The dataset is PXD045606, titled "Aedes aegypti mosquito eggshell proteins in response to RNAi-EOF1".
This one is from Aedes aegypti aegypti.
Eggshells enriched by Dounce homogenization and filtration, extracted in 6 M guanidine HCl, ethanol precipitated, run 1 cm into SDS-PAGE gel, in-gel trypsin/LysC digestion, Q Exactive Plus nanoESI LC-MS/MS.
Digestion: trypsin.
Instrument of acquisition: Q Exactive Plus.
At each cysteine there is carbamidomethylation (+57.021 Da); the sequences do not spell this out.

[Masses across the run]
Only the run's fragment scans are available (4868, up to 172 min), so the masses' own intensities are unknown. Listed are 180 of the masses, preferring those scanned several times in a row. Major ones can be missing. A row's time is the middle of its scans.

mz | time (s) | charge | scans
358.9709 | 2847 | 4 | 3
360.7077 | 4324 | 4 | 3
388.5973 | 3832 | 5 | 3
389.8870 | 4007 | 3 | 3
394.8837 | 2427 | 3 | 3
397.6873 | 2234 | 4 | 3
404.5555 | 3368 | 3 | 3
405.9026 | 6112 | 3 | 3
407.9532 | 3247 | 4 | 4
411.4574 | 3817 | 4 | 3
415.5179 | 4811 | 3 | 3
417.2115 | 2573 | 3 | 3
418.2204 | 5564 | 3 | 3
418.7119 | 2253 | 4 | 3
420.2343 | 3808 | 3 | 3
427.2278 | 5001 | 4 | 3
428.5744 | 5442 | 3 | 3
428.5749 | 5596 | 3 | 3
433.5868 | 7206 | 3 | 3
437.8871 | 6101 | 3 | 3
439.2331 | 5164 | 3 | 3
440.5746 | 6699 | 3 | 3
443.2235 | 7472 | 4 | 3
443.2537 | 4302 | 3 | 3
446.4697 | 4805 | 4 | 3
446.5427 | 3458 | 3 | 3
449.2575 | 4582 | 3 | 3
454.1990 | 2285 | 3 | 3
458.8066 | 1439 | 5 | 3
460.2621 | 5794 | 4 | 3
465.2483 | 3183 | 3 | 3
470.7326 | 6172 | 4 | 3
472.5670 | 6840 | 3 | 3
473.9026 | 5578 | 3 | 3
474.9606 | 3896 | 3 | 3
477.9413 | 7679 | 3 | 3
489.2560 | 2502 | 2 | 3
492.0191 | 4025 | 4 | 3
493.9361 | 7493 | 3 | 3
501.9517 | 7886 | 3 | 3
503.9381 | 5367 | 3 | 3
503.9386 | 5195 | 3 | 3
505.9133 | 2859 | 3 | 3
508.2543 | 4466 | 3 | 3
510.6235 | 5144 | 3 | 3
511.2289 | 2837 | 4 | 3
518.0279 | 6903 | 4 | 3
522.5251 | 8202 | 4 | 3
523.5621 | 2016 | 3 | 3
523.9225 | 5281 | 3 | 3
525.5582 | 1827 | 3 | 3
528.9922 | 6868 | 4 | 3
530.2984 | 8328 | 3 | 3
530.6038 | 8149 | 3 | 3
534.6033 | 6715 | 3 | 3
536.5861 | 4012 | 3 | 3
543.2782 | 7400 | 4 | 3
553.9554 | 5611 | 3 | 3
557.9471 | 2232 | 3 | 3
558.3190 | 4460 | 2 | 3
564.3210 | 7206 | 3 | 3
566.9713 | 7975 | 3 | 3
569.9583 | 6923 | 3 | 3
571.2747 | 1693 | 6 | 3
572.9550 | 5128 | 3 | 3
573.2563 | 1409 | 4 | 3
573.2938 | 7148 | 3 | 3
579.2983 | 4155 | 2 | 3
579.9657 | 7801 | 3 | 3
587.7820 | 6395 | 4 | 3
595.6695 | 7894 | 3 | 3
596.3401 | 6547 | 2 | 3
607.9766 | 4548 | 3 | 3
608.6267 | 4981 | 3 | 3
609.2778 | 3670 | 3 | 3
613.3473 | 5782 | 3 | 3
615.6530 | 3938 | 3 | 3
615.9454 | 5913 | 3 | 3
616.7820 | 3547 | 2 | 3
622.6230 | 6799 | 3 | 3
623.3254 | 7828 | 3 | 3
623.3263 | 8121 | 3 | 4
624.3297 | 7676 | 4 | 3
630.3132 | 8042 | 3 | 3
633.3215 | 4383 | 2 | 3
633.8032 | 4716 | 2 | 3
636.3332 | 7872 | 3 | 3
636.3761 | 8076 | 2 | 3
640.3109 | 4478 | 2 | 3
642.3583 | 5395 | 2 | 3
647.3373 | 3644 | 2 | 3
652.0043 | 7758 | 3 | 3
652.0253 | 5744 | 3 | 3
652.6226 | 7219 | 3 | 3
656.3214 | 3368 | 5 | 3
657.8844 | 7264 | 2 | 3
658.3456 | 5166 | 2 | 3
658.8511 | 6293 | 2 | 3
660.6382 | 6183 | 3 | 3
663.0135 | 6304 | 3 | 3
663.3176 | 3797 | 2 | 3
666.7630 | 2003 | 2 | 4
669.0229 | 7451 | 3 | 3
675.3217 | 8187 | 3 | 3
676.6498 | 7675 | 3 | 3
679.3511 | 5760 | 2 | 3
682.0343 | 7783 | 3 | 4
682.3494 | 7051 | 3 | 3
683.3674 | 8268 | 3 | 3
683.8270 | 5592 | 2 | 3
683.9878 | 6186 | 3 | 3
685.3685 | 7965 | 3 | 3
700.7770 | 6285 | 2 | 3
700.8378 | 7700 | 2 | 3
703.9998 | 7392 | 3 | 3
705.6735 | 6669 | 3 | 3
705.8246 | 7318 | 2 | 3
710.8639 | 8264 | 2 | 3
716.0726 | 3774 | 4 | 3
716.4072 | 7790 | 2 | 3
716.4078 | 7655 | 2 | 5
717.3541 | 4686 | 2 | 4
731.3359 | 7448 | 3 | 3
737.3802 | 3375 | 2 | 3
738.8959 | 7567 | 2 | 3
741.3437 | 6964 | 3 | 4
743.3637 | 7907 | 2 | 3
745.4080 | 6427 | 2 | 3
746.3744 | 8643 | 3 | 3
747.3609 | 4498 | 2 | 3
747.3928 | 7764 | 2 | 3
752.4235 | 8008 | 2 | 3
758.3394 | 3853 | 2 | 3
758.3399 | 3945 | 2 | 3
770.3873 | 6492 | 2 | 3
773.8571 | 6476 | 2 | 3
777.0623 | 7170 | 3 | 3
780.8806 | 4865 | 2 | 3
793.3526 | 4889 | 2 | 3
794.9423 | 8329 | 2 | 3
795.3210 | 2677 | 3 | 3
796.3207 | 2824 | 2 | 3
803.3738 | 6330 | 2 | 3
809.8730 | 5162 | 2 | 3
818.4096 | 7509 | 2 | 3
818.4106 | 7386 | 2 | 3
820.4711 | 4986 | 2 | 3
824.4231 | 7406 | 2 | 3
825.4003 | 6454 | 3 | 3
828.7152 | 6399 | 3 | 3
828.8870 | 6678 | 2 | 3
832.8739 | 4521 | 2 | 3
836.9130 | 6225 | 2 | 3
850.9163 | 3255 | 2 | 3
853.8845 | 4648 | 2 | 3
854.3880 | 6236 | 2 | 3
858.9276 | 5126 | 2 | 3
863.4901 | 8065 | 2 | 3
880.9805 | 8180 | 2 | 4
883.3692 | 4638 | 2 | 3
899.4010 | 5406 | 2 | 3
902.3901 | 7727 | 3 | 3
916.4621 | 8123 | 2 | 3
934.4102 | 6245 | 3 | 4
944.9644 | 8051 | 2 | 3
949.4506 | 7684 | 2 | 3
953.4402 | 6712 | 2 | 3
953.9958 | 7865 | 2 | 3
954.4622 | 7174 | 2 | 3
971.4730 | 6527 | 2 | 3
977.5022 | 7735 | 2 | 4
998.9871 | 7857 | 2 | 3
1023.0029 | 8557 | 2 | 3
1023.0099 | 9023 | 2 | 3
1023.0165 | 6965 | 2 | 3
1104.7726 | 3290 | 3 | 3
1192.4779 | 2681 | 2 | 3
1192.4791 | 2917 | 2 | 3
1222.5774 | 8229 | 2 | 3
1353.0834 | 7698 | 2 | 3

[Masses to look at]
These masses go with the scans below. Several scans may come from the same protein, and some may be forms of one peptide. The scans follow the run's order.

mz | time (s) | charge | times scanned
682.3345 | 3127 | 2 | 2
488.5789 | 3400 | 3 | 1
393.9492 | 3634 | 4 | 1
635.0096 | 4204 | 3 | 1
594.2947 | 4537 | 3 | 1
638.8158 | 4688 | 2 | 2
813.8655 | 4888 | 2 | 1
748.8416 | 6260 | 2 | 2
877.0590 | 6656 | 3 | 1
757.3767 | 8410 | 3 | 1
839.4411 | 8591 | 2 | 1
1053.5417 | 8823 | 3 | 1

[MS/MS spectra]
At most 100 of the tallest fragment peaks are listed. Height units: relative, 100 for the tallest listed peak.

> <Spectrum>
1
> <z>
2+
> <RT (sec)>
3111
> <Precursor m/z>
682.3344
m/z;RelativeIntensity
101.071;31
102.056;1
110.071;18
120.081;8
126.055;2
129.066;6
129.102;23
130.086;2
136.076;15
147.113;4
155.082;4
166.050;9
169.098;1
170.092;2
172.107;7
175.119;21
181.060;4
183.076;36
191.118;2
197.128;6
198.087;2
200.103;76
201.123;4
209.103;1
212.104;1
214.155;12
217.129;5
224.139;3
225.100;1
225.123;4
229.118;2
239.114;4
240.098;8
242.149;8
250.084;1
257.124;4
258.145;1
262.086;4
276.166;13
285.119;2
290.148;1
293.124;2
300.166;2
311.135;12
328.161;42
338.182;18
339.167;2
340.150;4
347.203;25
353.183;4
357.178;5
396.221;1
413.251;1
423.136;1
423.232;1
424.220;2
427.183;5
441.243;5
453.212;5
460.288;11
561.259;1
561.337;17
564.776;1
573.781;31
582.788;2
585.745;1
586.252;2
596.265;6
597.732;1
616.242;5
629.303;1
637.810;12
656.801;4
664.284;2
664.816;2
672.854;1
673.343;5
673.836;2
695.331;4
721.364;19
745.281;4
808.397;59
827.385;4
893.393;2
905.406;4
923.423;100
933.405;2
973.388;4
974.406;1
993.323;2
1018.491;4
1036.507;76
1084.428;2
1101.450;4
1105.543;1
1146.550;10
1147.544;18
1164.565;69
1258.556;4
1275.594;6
Ion assignments:
101.071: imm Q
172.107: a2
175.119: y1
183.076: b2-NH3
200.103: b2
201.123: int(LD-CO)
214.155: int(QL-CO)
229.118: int(LD)
242.149: int(QL)
257.124: int(QQ)
262.086: int(CT)
276.166: y2
300.166: a3
311.135: b3-NH3
328.161: b3
347.203: y3
357.178: int(QLD)
413.251: a4
423.232: b4-H2O
424.220: b4-NH3
441.243: b4
453.212: y8-H2O^2+
460.288: y4
561.337: y5
573.781: y10-H2O^2+
582.788: y10^2+
637.810: y11-H2O^2+
721.364: y6
808.397: y7
905.406: y8-H2O
923.423: y8
1018.491: y9-H2O
1036.507: y9
1146.550: y10-H2O
1147.544: y10-NH3
1164.565: y10
1275.594: y11-NH3
Call: AQQLDSCTLATR
Chance of being right: 99%
Next best: none found

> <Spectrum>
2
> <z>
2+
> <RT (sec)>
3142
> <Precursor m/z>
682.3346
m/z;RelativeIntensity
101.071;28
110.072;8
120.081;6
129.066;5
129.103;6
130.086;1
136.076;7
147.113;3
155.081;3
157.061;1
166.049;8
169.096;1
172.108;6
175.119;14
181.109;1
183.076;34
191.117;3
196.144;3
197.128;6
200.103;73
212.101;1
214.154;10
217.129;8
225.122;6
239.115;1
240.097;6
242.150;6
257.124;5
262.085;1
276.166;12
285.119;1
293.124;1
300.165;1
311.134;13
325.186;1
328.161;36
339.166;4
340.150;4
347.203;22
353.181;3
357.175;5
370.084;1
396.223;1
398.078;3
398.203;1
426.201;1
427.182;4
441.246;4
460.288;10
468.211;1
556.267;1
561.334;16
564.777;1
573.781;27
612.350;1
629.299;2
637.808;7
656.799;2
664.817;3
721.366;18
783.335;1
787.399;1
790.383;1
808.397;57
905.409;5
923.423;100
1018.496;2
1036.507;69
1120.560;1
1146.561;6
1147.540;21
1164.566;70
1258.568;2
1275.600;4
Same precursor as scan 1. Shared peaks include scan 1's y3, y4, y5, y6, y7, y8, y9 and y10.
Ion assignments:
101.071: imm Q
172.108: a2
175.119: y1
183.076: b2-NH3
200.103: b2
214.154: int(QL-CO)
242.150: int(QL)
257.124: int(QQ)
262.085: int(CT)
276.166: y2
300.165: a3
311.134: b3-NH3
328.161: b3
347.203: y3
357.175: int(QLD)
441.246: b4
460.288: y4
556.267: b5
561.334: y5
573.781: y10-H2O^2+
637.808: y11-H2O^2+
721.366: y6
790.383: y7-H2O
808.397: y7
905.409: y8-H2O
923.423: y8
1018.496: y9-H2O
1036.507: y9
1146.561: y10-H2O
1147.540: y10-NH3
1164.566: y10
1275.600: y11-NH3
Call: AQQLDSCTLATR
Chance of being right: 99%
Next best: none found

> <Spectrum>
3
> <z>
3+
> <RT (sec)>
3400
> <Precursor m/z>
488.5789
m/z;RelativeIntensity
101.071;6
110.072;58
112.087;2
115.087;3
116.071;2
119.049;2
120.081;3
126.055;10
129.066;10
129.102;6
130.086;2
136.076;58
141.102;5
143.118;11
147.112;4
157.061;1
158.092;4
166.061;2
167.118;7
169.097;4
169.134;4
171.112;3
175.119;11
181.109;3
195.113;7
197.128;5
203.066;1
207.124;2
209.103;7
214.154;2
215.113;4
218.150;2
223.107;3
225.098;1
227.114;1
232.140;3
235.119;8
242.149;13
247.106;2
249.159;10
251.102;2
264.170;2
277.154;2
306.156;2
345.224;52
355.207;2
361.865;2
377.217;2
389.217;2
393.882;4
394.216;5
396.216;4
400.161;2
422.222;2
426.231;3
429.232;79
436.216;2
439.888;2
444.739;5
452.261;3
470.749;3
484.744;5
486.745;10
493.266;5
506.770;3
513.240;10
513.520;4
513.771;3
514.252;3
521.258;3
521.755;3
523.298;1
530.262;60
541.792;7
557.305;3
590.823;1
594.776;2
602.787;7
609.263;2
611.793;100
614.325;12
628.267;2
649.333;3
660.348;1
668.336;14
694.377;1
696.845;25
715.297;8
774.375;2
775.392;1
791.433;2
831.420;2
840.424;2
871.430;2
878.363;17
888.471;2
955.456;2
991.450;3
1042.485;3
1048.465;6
Ion assignments:
101.071: a2
112.087: imm R-NH3
129.066: b2
136.076: imm Y
143.118: int(GL-CO)
158.092: y1-NH3
171.112: int(GL)
175.119: y1
203.066: int(SD)
214.154: a3
215.113: y2-NH3
223.107: int(YS-CO)
232.140: y2
242.149: b3
249.159: int(LY-CO)
251.102: int(YS)
277.154: int(LY)
345.224: y3
429.232: y8^2+
486.745: y9^2+
521.258: y10-H2O^2+
521.755: y10-H2O^2+ isotope
530.262: y10^2+
557.305: y5
602.787: y11-H2O^2+
611.793: y11^2+
614.325: y6
668.336: y12^2+
696.845: y13^2+
840.424: y8-NH3
955.456: y9-NH3
1042.485: y10-NH3
Call: AGLYSDSRGPDIGR
Chance of being right: 99%
Next best: none found

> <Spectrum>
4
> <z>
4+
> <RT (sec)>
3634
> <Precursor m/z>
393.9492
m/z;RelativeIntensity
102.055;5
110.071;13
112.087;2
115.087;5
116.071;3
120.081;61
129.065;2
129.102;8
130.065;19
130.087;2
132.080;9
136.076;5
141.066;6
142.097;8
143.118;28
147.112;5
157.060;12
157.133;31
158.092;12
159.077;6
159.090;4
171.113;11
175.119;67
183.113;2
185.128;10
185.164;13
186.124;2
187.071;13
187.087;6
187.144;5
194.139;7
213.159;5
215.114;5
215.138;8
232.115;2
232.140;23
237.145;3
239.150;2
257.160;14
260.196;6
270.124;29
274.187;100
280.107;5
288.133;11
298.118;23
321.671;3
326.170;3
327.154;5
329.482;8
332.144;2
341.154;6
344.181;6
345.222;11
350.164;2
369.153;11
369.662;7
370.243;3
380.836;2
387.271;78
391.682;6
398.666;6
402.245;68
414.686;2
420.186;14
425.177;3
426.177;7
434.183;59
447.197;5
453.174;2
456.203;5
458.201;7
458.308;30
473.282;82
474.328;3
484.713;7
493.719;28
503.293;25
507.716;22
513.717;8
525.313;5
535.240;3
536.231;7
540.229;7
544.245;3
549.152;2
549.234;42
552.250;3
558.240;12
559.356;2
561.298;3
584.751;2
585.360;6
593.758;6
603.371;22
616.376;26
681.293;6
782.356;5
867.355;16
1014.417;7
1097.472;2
Ion assignments:
102.055: imm E
110.071: imm H
112.087: imm R-NH3
120.081: imm F
157.133: int(AL-CO)
158.092: y1-NH3
159.077: a2
175.119: y1
185.128: int(AL)
185.164: int(LV-CO)
187.071: b2
194.139: y3^2+
213.159: int(LV)
257.160: y2-NH3
274.187: y2
369.662: b6^2+
370.243: y3-NH3
387.271: y3
425.177: b7-H2O^2+
434.183: b7^2+
453.174: b4
458.308: y4
507.716: b8^2+
549.234: b9-H2O^2+
552.250: int(EHRE)
558.240: b9^2+
559.356: y5
584.751: b10-H2O^2+
593.758: b10^2+
867.355: b7
1014.417: b8
1097.472: b9-H2O
Call: ADEHREEFTALVR
Chance of being right: 99%
Next best: none found

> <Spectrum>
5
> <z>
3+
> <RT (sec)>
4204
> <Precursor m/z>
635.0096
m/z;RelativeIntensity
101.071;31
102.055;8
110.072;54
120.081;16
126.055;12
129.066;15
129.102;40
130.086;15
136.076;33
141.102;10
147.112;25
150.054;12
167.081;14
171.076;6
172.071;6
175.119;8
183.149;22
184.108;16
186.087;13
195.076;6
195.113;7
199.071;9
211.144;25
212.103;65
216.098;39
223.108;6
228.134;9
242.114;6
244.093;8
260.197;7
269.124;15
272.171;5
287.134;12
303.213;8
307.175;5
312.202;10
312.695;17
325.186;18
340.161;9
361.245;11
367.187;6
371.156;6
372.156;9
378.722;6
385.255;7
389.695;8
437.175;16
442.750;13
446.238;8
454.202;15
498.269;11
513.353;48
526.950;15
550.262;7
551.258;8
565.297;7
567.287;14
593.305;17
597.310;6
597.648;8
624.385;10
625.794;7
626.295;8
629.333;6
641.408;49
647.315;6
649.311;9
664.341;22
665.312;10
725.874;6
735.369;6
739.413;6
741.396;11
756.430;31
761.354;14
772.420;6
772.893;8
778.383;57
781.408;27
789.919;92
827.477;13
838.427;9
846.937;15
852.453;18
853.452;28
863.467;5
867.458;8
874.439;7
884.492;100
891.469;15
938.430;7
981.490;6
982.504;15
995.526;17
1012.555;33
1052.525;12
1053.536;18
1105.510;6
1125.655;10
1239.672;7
Ion assignments:
101.071: imm Q
129.066: int(GA)
129.102: y1-H2O
130.086: y1-NH3
147.112: y1
172.071: int(GN)
183.149: a2
184.108: int(PN-CO)
186.087: int(NA)
211.144: b2
212.103: int(PN)
216.098: int(DQ-CO)
228.134: int(NL)
244.093: int(DQ)
269.124: int(NPG)
303.213: y2
307.175: b3-H2O
312.695: y5-NH3^2+
325.186: b3
340.161: int(PGNA)
378.722: y6^2+
442.750: y8^2+
454.202: int(PGNAN)
498.269: y9-NH3^2+
513.353: y4
526.950: y15^3+
551.258: int(PNPGNA)
567.287: int(PGNANL)
593.305: b6
597.310: y17^3+
597.648: y17^3+ isotope
624.385: y5-NH3
629.333: p-NH3^3+
641.408: y5
647.315: b7-NH3
664.341: b7
739.413: y6-NH3
741.396: y14^2+
756.430: y6
761.354: b8-NH3
778.383: b8
781.408: y15-NH3^2+
789.919: y15^2+
827.477: y7
838.427: y16-NH3^2+
846.937: y16^2+
863.467: a9
867.458: y8-NH3
874.439: b9-NH3
884.492: y8
891.469: b9
995.526: y9-NH3
1012.555: y9
1239.672: y11
Call: LPNPGNANLQGADQPLRK
Chance of being right: 95%
Next best: none found

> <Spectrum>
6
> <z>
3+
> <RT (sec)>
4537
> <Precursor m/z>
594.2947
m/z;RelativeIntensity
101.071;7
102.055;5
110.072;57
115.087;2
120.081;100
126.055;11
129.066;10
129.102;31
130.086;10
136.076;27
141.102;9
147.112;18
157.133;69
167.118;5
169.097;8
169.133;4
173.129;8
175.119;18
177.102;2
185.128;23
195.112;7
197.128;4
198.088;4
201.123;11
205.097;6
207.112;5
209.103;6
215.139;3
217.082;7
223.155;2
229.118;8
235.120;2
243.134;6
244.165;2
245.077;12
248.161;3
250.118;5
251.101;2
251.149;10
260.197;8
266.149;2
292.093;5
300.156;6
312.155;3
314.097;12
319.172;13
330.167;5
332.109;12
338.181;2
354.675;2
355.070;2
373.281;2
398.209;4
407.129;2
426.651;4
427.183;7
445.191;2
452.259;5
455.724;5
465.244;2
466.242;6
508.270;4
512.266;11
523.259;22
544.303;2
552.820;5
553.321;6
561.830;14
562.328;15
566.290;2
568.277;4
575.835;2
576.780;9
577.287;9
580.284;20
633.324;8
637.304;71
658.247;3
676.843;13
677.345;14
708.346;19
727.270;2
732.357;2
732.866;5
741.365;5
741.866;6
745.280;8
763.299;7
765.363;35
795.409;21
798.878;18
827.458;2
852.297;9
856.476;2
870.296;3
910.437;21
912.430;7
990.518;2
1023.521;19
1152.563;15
Ion assignments:
101.071: imm Q
102.055: imm E
136.076: imm Y
157.133: a2
167.118: b2-H2O
175.119: y1
185.128: b2
300.156: b3
312.155: int(ESL-H2O)
314.097: int(DES-H2O)
330.167: int(ESL)
332.109: int(DES)
338.181: y2
398.209: y7^2+
445.191: int(LDES)
455.724: y8^2+
466.242: y3
512.266: y9^2+
523.259: y4
568.277: y10-NH3^2+
576.780: y10^2+
633.324: y11^2+
676.843: y12^2+
677.345: y12^2+ isotope
732.357: y13-H2O^2+
741.365: y13^2+
741.866: y13^2+ isotope
795.409: y7
798.878: y14^2+
910.437: y8
1023.521: y9
1152.563: y10
Call: ALDESLELDSGKGQYR
Chance of being right: 98%
Next best: none found

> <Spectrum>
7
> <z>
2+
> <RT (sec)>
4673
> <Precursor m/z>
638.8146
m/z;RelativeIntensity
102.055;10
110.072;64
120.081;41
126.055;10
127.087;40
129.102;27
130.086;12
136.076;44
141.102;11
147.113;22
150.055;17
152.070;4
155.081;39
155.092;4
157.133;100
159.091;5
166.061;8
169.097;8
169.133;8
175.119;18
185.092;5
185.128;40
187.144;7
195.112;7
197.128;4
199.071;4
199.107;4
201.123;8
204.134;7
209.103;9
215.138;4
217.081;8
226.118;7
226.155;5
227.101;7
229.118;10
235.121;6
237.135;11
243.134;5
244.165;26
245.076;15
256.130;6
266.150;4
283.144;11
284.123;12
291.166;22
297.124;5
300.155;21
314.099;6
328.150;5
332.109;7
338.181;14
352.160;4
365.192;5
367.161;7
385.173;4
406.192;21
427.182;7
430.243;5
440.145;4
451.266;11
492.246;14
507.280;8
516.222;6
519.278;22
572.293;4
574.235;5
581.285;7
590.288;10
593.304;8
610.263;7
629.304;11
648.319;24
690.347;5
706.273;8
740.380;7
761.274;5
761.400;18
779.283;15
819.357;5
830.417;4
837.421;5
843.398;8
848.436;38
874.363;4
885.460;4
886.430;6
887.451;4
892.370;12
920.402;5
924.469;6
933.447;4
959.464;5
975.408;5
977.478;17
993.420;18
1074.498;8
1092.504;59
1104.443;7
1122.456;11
Relative to scan 6, the neutral mass is about 504.25 Da lighter. The peaks in common include that scan's b2 and b3. Shifted by that mass: that scan's y7 to 291.166 (y3 here), y8 to 406.192 (y4 here), y9 to 519.278 (y5 here), y10 to 648.319 (y6 here).
Ion assignments:
102.055: imm E
129.102: y1-H2O
130.086: y1-NH3
147.113: y1
157.133: a2
185.128: b2
204.134: y2
291.166: y3
300.155: b3
314.099: int(DES-H2O)
332.109: int(DES)
406.192: y4
519.278: y5
648.319: y6
761.400: y7
830.417: y8-H2O
848.436: y8
959.464: y9-H2O
977.478: y9
1074.498: y10-H2O
1092.504: y10
Call: ALDESLELDSGK
Chance of being right: 99%
Next best: none found

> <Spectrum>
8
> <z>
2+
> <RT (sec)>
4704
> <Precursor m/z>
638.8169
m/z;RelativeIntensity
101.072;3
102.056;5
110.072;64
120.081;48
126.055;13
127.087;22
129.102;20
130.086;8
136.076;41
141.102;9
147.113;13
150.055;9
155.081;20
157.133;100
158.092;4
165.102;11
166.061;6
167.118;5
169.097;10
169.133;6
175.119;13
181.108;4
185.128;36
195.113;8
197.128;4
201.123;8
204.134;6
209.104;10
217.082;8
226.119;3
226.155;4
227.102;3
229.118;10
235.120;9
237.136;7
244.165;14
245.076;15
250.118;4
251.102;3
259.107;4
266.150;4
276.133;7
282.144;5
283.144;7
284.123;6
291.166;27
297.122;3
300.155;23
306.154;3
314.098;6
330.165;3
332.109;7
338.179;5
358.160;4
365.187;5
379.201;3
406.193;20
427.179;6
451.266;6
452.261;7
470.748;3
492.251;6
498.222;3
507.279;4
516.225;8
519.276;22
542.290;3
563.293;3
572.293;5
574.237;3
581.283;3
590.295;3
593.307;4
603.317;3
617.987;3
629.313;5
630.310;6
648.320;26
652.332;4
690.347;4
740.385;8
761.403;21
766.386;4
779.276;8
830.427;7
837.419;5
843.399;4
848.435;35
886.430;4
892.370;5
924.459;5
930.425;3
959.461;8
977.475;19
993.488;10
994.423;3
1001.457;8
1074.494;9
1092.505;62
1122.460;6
The same precursor as scan 7. Recurring here: scan 7's y3, y4, y5, y6, y7, y8, y9 and y10.
Ion assignments:
102.056: imm E
129.102: y1-H2O
130.086: y1-NH3
147.113: y1
157.133: a2
167.118: b2-H2O
185.128: b2
201.123: int(SL)
204.134: y2
217.082: int(ES)
229.118: int(LD)
245.076: int(DE)
282.144: b3-H2O
291.166: y3
300.155: b3
314.098: int(DES-H2O)
330.165: int(ESL)
332.109: int(DES)
358.160: int(LDE)
406.193: y4
498.222: b5-H2O
516.225: b5
519.276: y5
629.313: b6
648.320: y6
761.403: y7
830.427: y8-H2O
848.435: y8
959.461: y9-H2O
977.475: y9
1074.494: y10-H2O
1092.505: y10
Call: ALDESLELDSGK
Chance of being right: 99%
Next best: none found

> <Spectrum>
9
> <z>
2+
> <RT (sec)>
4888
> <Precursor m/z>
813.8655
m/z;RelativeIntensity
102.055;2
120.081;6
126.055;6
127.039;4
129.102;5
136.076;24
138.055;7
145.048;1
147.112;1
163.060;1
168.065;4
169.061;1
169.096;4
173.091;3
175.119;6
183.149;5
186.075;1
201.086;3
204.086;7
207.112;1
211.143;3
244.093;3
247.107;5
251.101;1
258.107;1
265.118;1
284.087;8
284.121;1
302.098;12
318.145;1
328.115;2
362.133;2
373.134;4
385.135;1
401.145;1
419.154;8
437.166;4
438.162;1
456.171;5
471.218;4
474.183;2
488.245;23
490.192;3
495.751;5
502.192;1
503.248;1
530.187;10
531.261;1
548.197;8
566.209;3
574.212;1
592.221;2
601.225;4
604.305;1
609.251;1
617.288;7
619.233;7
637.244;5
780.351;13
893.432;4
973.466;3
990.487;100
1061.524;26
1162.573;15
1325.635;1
Ion assignments:
102.055: a1
136.076: imm Y
169.061: b2-H2O
169.096: int(AP)
173.091: int(TA)
175.119: y1
183.149: int(PI-CO)
211.143: int(PI)
247.107: int(YT-H2O)
265.118: int(YT)
284.087: b3-H2O
302.098: b3
437.166: int(GDYT)
471.218: y4-NH3
488.245: y4
495.751: y8^2+
503.248: int(PIYE)
531.261: y9^2+
548.197: b5-H2O
566.209: b5
609.251: a6
617.288: y5
619.233: b6-H2O
637.244: b6
780.351: y6
893.432: y7
973.466: y8-NH3
990.487: y8
1061.524: y9
1162.573: y10
1325.635: y11
Call: EGDYTAPIYEPSER
Chance of being right: 99%
Next best: none found

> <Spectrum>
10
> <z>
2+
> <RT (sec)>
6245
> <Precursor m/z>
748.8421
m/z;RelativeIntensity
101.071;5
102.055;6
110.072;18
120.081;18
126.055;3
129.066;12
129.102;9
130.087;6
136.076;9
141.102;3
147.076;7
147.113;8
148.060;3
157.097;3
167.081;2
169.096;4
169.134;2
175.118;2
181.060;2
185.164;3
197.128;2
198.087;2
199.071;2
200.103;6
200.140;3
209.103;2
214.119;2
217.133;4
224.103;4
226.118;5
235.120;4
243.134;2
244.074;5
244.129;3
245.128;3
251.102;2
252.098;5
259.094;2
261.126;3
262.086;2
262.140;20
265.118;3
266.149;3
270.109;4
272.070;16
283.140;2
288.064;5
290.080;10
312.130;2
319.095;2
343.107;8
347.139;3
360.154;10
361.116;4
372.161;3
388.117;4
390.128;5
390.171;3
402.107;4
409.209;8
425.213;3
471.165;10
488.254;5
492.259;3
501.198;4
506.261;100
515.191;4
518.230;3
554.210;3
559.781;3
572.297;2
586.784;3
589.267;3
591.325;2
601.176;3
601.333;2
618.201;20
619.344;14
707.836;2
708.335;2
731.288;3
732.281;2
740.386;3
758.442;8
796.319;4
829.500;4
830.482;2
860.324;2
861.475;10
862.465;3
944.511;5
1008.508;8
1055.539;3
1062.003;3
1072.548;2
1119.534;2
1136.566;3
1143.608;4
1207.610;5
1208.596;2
Ion assignments:
101.071: imm Q
102.055: a1
120.081: imm F
129.102: y1-H2O
130.087: y1-NH3
147.113: y1
200.103: int(AQ)
217.133: int(PF-CO)
243.134: int(LE)
244.129: y2-H2O
245.128: int(PF)
261.126: int(M[+15.9949]L)
262.086: a2
262.140: y2
272.070: b2-H2O
290.080: b2
343.107: b3-H2O
347.139: int(AQM[+15.9949])
360.154: int(PFD)
361.116: b3
372.161: int(M[+15.9949]LE-H2O)
390.171: int(M[+15.9949]LE)
409.209: y3
471.165: b4-H2O
488.254: y4-H2O
506.261: y4
518.230: int(QM[+15.9949]LE)
559.781: y9-H2O^2+
601.333: y5-H2O
618.201: b5-H2O
619.344: y5
731.288: b6-H2O
860.324: b7-H2O
861.475: y7
944.511: y8-CH4SO
1008.508: y8
1119.534: y9-NH3
1136.566: y9
1143.608: y10-CH4SO
1207.610: y10
Call: ECAQM[+15.9949]LEIPFDK
Chance of being right: 99%
Next best: none found

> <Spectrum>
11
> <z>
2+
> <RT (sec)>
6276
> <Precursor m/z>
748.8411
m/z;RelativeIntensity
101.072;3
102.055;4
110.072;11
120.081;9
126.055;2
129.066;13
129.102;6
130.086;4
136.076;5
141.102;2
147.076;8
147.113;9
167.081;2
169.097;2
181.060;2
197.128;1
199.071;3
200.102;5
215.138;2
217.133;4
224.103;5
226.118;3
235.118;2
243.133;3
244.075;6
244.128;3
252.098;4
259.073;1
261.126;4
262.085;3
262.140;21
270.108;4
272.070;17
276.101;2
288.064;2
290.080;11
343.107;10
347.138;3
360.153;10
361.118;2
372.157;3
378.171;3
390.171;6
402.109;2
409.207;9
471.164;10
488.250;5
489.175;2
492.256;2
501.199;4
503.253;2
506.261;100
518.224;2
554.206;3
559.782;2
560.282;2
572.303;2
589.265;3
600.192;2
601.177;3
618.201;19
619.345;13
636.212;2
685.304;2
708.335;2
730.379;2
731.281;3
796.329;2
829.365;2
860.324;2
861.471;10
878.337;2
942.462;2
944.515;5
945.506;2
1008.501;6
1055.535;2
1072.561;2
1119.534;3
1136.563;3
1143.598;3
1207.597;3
The same precursor as scan 10. Shared peaks include scan 10's y2, y3, y4, y5, y7, y8, y9 and y10.
Ion assignments:
101.072: imm Q
102.055: a1
120.081: imm F
129.102: y1-H2O
130.086: y1-NH3
147.113: y1
200.102: int(AQ)
215.138: int(LE-CO)
243.133: int(LE)
244.128: y2-H2O
261.126: int(M[+15.9949]L)
262.085: a2
262.140: y2
272.070: b2-H2O
276.101: int(QM[+15.9949])
290.080: b2
343.107: b3-H2O
347.138: int(AQM[+15.9949])
360.153: int(PFD)
361.118: b3
372.157: int(M[+15.9949]LE-H2O)
390.171: int(M[+15.9949]LE)
409.207: y3
471.164: b4-H2O
488.250: y4-H2O
489.175: b4
503.253: int(M[+15.9949]LEI)
506.261: y4
518.224: int(QM[+15.9949]LE)
559.782: y9-H2O^2+
560.282: y9-H2O^2+ isotope
618.201: b5-H2O
619.345: y5
636.212: b5
730.379: y6-H2O
731.281: b6-H2O
860.324: b7-H2O
861.471: y7
878.337: b7
1008.501: y8
1072.561: y9-CH4SO
1119.534: y9-NH3
1136.563: y9
1143.598: y10-CH4SO
1207.597: y10
Call: ECAQM[+15.9949]LEIPFDK
Chance of being right: 99%
Next best: none found

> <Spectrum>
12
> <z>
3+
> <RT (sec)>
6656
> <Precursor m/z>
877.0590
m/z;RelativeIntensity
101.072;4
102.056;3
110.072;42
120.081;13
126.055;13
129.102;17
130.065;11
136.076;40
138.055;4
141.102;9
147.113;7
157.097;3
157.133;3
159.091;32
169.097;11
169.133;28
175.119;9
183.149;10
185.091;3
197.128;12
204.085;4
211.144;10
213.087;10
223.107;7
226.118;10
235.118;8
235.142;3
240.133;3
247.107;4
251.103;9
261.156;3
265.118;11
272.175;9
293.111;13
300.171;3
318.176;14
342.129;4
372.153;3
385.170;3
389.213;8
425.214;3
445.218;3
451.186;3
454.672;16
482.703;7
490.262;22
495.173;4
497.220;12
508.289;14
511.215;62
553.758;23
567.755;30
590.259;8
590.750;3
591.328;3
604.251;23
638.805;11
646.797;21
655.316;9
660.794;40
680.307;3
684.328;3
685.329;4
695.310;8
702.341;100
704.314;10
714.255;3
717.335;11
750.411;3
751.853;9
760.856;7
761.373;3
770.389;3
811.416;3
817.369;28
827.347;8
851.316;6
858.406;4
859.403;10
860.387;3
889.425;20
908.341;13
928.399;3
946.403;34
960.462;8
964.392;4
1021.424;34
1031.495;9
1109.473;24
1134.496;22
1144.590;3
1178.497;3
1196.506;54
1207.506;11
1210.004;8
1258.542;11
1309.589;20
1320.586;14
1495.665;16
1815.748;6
Ion assignments:
102.056: imm E
110.072: imm H
129.102: y1-H2O
136.076: imm Y
147.113: y1
159.091: imm W
183.149: a2
185.091: int(PD-CO)
211.144: b2
213.087: int(PD)
223.107: int(SY-CO)
251.103: int(SY)
261.156: y2
265.118: int(YE-CO)
272.175: int(IW-CO)
293.111: int(YE)
300.171: int(IW)
318.176: y3
342.129: int(PDE)
385.170: int(PDTA)
389.213: y4
482.703: b8^2+
490.262: y5
495.173: int(SYED)
511.215: b9^2+
567.755: b10^2+
660.794: b11^2+
684.328: y7-H2O
702.341: y7
714.255: int(PDENEE)
717.335: b12^2+
751.853: b13-H2O^2+
760.856: b13^2+
817.369: y8
827.347: b7
928.399: y9-H2O
946.403: y9
964.392: b8
1021.424: b9
1109.473: y10
1134.496: b10
1178.497: y11-H2O
1196.506: y11
1210.004: y21^2+
1258.542: y22^2+
1309.589: y12
1320.586: b11
1495.665: y13
Call: IPDENEEHGIWLSYEDPDTAGNK
Chance of being right: 99%
Next best: none found

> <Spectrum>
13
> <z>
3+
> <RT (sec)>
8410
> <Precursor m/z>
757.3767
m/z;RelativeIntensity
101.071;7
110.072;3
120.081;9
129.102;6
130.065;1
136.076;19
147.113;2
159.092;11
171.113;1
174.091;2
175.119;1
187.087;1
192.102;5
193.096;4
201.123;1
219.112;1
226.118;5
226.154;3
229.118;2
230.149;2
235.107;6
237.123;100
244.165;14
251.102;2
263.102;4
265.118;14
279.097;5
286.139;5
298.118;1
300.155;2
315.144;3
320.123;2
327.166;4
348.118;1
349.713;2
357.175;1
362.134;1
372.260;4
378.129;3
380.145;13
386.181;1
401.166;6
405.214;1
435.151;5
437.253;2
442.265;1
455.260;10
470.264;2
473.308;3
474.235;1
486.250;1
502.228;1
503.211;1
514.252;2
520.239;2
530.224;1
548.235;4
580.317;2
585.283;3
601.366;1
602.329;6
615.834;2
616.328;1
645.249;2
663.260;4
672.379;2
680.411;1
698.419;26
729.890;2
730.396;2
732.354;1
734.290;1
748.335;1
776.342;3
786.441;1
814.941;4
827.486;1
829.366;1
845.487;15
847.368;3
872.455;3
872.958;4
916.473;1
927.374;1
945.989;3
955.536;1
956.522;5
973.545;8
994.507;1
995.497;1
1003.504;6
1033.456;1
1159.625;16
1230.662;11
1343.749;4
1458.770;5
Ion assignments:
101.071: imm Q
120.081: imm F
129.102: y1-H2O
136.076: imm Y
147.113: y1
159.092: imm W
171.113: int(GL)
201.123: int(LD-CO)
226.118: int(PQ)
226.154: y2-H2O
229.118: int(LD)
230.149: int(TK)
235.107: int(DF-CO)
237.123: a2
244.165: y2
251.102: int(YD-CO)
263.102: int(DF)
265.118: b2
279.097: int(YD)
286.139: int(DGL)
300.155: int(DLA)
315.144: int(WQ)
320.123: int(FDG)
327.166: int(PQT)
349.713: y6^2+
362.134: b3-H2O
372.260: y3
378.129: int(DFD)
380.145: b3
386.181: int(AWQ)
401.166: int(DGLD)
435.151: int(DFDG)
455.260: int(PQTK)
473.308: y4
474.235: int(FPQT)
580.317: y9^2+
601.366: y5
615.834: y10^2+
672.379: y11^2+
680.411: y6-H2O
698.419: y6
729.890: y12^2+
730.396: y12^2+ isotope
814.941: y14^2+
845.487: y7
872.455: y15^2+
872.958: y15^2+ isotope
927.374: b8
945.989: y16^2+
955.536: y8-H2O
956.522: y8-NH3
973.545: y8
994.507: y17-H2O^2+
1003.504: y17^2+
1159.625: y9
1230.662: y10
1343.749: y11
1458.770: y12
Call: TYDFDGLDLAWQFPQTKPK
Chance of being right: 99%
Next best: none found

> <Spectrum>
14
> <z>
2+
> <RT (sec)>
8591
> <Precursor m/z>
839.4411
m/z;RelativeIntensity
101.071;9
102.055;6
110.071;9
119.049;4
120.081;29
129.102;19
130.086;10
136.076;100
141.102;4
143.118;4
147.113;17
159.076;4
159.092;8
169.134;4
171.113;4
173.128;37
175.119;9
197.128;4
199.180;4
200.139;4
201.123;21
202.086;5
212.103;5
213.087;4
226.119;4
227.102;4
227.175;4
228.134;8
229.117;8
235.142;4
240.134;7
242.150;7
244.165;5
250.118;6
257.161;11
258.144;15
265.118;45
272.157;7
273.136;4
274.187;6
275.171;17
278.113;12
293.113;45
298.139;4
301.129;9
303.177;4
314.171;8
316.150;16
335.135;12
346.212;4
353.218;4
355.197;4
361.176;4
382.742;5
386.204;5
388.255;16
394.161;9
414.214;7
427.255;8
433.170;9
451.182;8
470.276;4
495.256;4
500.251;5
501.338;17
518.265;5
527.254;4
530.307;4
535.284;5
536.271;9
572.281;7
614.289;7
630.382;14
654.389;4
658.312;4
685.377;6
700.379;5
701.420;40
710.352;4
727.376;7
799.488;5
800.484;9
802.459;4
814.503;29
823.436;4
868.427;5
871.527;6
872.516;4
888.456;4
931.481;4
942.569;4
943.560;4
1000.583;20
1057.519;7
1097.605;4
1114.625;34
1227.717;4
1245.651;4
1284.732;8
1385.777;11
Ion assignments:
101.071: imm Q
102.055: imm E
129.102: y1-H2O
130.086: y1-NH3
136.076: imm Y
143.118: int(GI-CO)
147.113: y1
159.076: int(TG)
159.092: imm W
171.113: int(GI)
199.180: int(LL-CO)
200.139: int(IN-CO)
227.175: int(LL)
228.134: int(IN)
242.150: int(LQ)
257.161: y2-H2O
258.144: y2-NH3
265.118: a2
273.136: int(NW-CO)
275.171: y2
293.113: b2
301.129: int(NW)
314.171: int(IAE)
386.204: int(TGIN)
388.255: y3
394.161: b3
414.214: int(INW)
427.255: int(IAEL)
433.170: b4-H2O
451.182: b4
500.251: int(WIAE)
501.338: y4
630.382: y5
701.420: y6
814.503: y7
1000.583: y8
1097.605: y9-NH3
1114.625: y9
1227.717: y10
1284.732: y11
1385.777: y12
Call: YETGINWIAELLQK
Chance of being right: 99%
Next best: none found

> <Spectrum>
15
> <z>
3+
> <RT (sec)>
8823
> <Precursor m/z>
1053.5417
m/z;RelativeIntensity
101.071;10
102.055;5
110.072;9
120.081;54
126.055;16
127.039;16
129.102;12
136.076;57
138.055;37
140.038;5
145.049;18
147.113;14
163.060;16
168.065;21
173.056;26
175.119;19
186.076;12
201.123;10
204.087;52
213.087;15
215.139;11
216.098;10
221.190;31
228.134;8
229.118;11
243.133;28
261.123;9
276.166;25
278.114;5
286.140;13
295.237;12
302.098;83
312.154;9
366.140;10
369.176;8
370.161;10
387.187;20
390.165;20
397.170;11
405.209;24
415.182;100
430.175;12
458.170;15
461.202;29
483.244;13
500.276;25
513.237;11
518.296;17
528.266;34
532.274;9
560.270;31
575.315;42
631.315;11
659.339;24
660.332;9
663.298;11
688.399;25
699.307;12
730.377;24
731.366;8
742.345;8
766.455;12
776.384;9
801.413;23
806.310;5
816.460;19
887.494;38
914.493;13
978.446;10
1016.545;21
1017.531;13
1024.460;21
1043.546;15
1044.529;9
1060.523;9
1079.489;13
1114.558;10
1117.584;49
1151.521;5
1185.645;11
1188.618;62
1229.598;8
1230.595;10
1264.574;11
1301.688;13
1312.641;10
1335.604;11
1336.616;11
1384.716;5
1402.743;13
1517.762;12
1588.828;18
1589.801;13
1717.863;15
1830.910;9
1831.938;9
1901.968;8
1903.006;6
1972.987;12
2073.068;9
Ion assignments:
101.071: imm Q
102.055: imm E
136.076: imm Y
173.056: b2
175.119: y1
215.139: int(TI)
243.133: int(EL)
261.123: int(PY)
276.166: y2
302.098: b3
387.187: a4
390.165: int(PYE)
397.170: b4-H2O
405.209: y3
415.182: b4
461.202: int(PYEA)
500.276: y4-H2O
518.296: y4
528.266: b5
560.270: int(PYEAV)
575.315: y5
659.339: int(PYEAVV)
688.399: y6
816.460: y7
887.494: y8
1016.545: y9
1117.584: y10
1188.618: y11
1301.688: y12
1402.743: y13
1517.762: y14
1588.828: y15
1717.863: y16
1901.968: y18
Call: GDELIPYEAVVAALEADTIATEAQLGIETR
Chance of being right: 99%
Next best: none found

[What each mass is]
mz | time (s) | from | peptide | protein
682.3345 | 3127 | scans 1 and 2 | AQQLDSCTLATR | AAEL003538-PA (Q0IG37)
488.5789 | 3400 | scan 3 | AGLYSDSRGPDIGR | AAEL003538-PA (Q0IG37)
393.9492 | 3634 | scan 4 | ADEHREEFTALVR | Bacteria-responsive protein 1 (A0A1S4F0I0)
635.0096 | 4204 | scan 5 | LPNPGNANLQGADQPLRK | Bacteria-responsive protein 1 (A0A1S4F0I0)
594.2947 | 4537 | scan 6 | ALDESLELDSGKGQYR | Bacteria-responsive protein 1 (A0A1S4F0I0)
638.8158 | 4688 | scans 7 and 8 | ALDESLELDSGK | Bacteria-responsive protein 1 (A0A1S4F0I0)
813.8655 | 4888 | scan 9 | EGDYTAPIYEPSER | Bacteria-responsive protein 1 (A0A1S4F0I0)
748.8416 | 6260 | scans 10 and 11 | ECAQM[+15.9949]LEIPFDK | AAEL003538-PA (Q0IG37)
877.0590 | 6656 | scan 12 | IPDENEEHGIWLSYEDPDTAGNK | Bacteria-responsive protein 1 (A0A1S4F0I0)
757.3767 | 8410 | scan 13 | TYDFDGLDLAWQFPQTKPK | Bacteria-responsive protein 1 (A0A1S4F0I0)
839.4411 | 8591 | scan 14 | YETGINWIAELLQK | Uncharacterized protein (A0A1S4FKL4)
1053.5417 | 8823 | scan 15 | GDELIPYEAVVAALEADTIATEAQLGIETR | Uncharacterized protein (A0A1S4FKL4)

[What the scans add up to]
- Scans 1, 2, 3, 10 and 11: 3 peptides of AAEL003538-PA (AaeL_AAEL003538, Q0IG37). These scans cover residues 146-157, 183-196 and 221-232 of its 291 residues.
- Scans 4, 5, 6, 7, 8, 9, 12 and 13: 7 peptides of Bacteria-responsive protein 1 (A0A1S4F0I0). These scans cover residues 75-90, 146-164, 191-203, 258-271, 346-363 and 378-400 of its 441 residues.
- Scans 14 and 15: 2 peptides of Uncharacterized protein (5571172, A0A1S4FKL4). These scans cover residues 588-617 and 640-653 of its 1011 residues.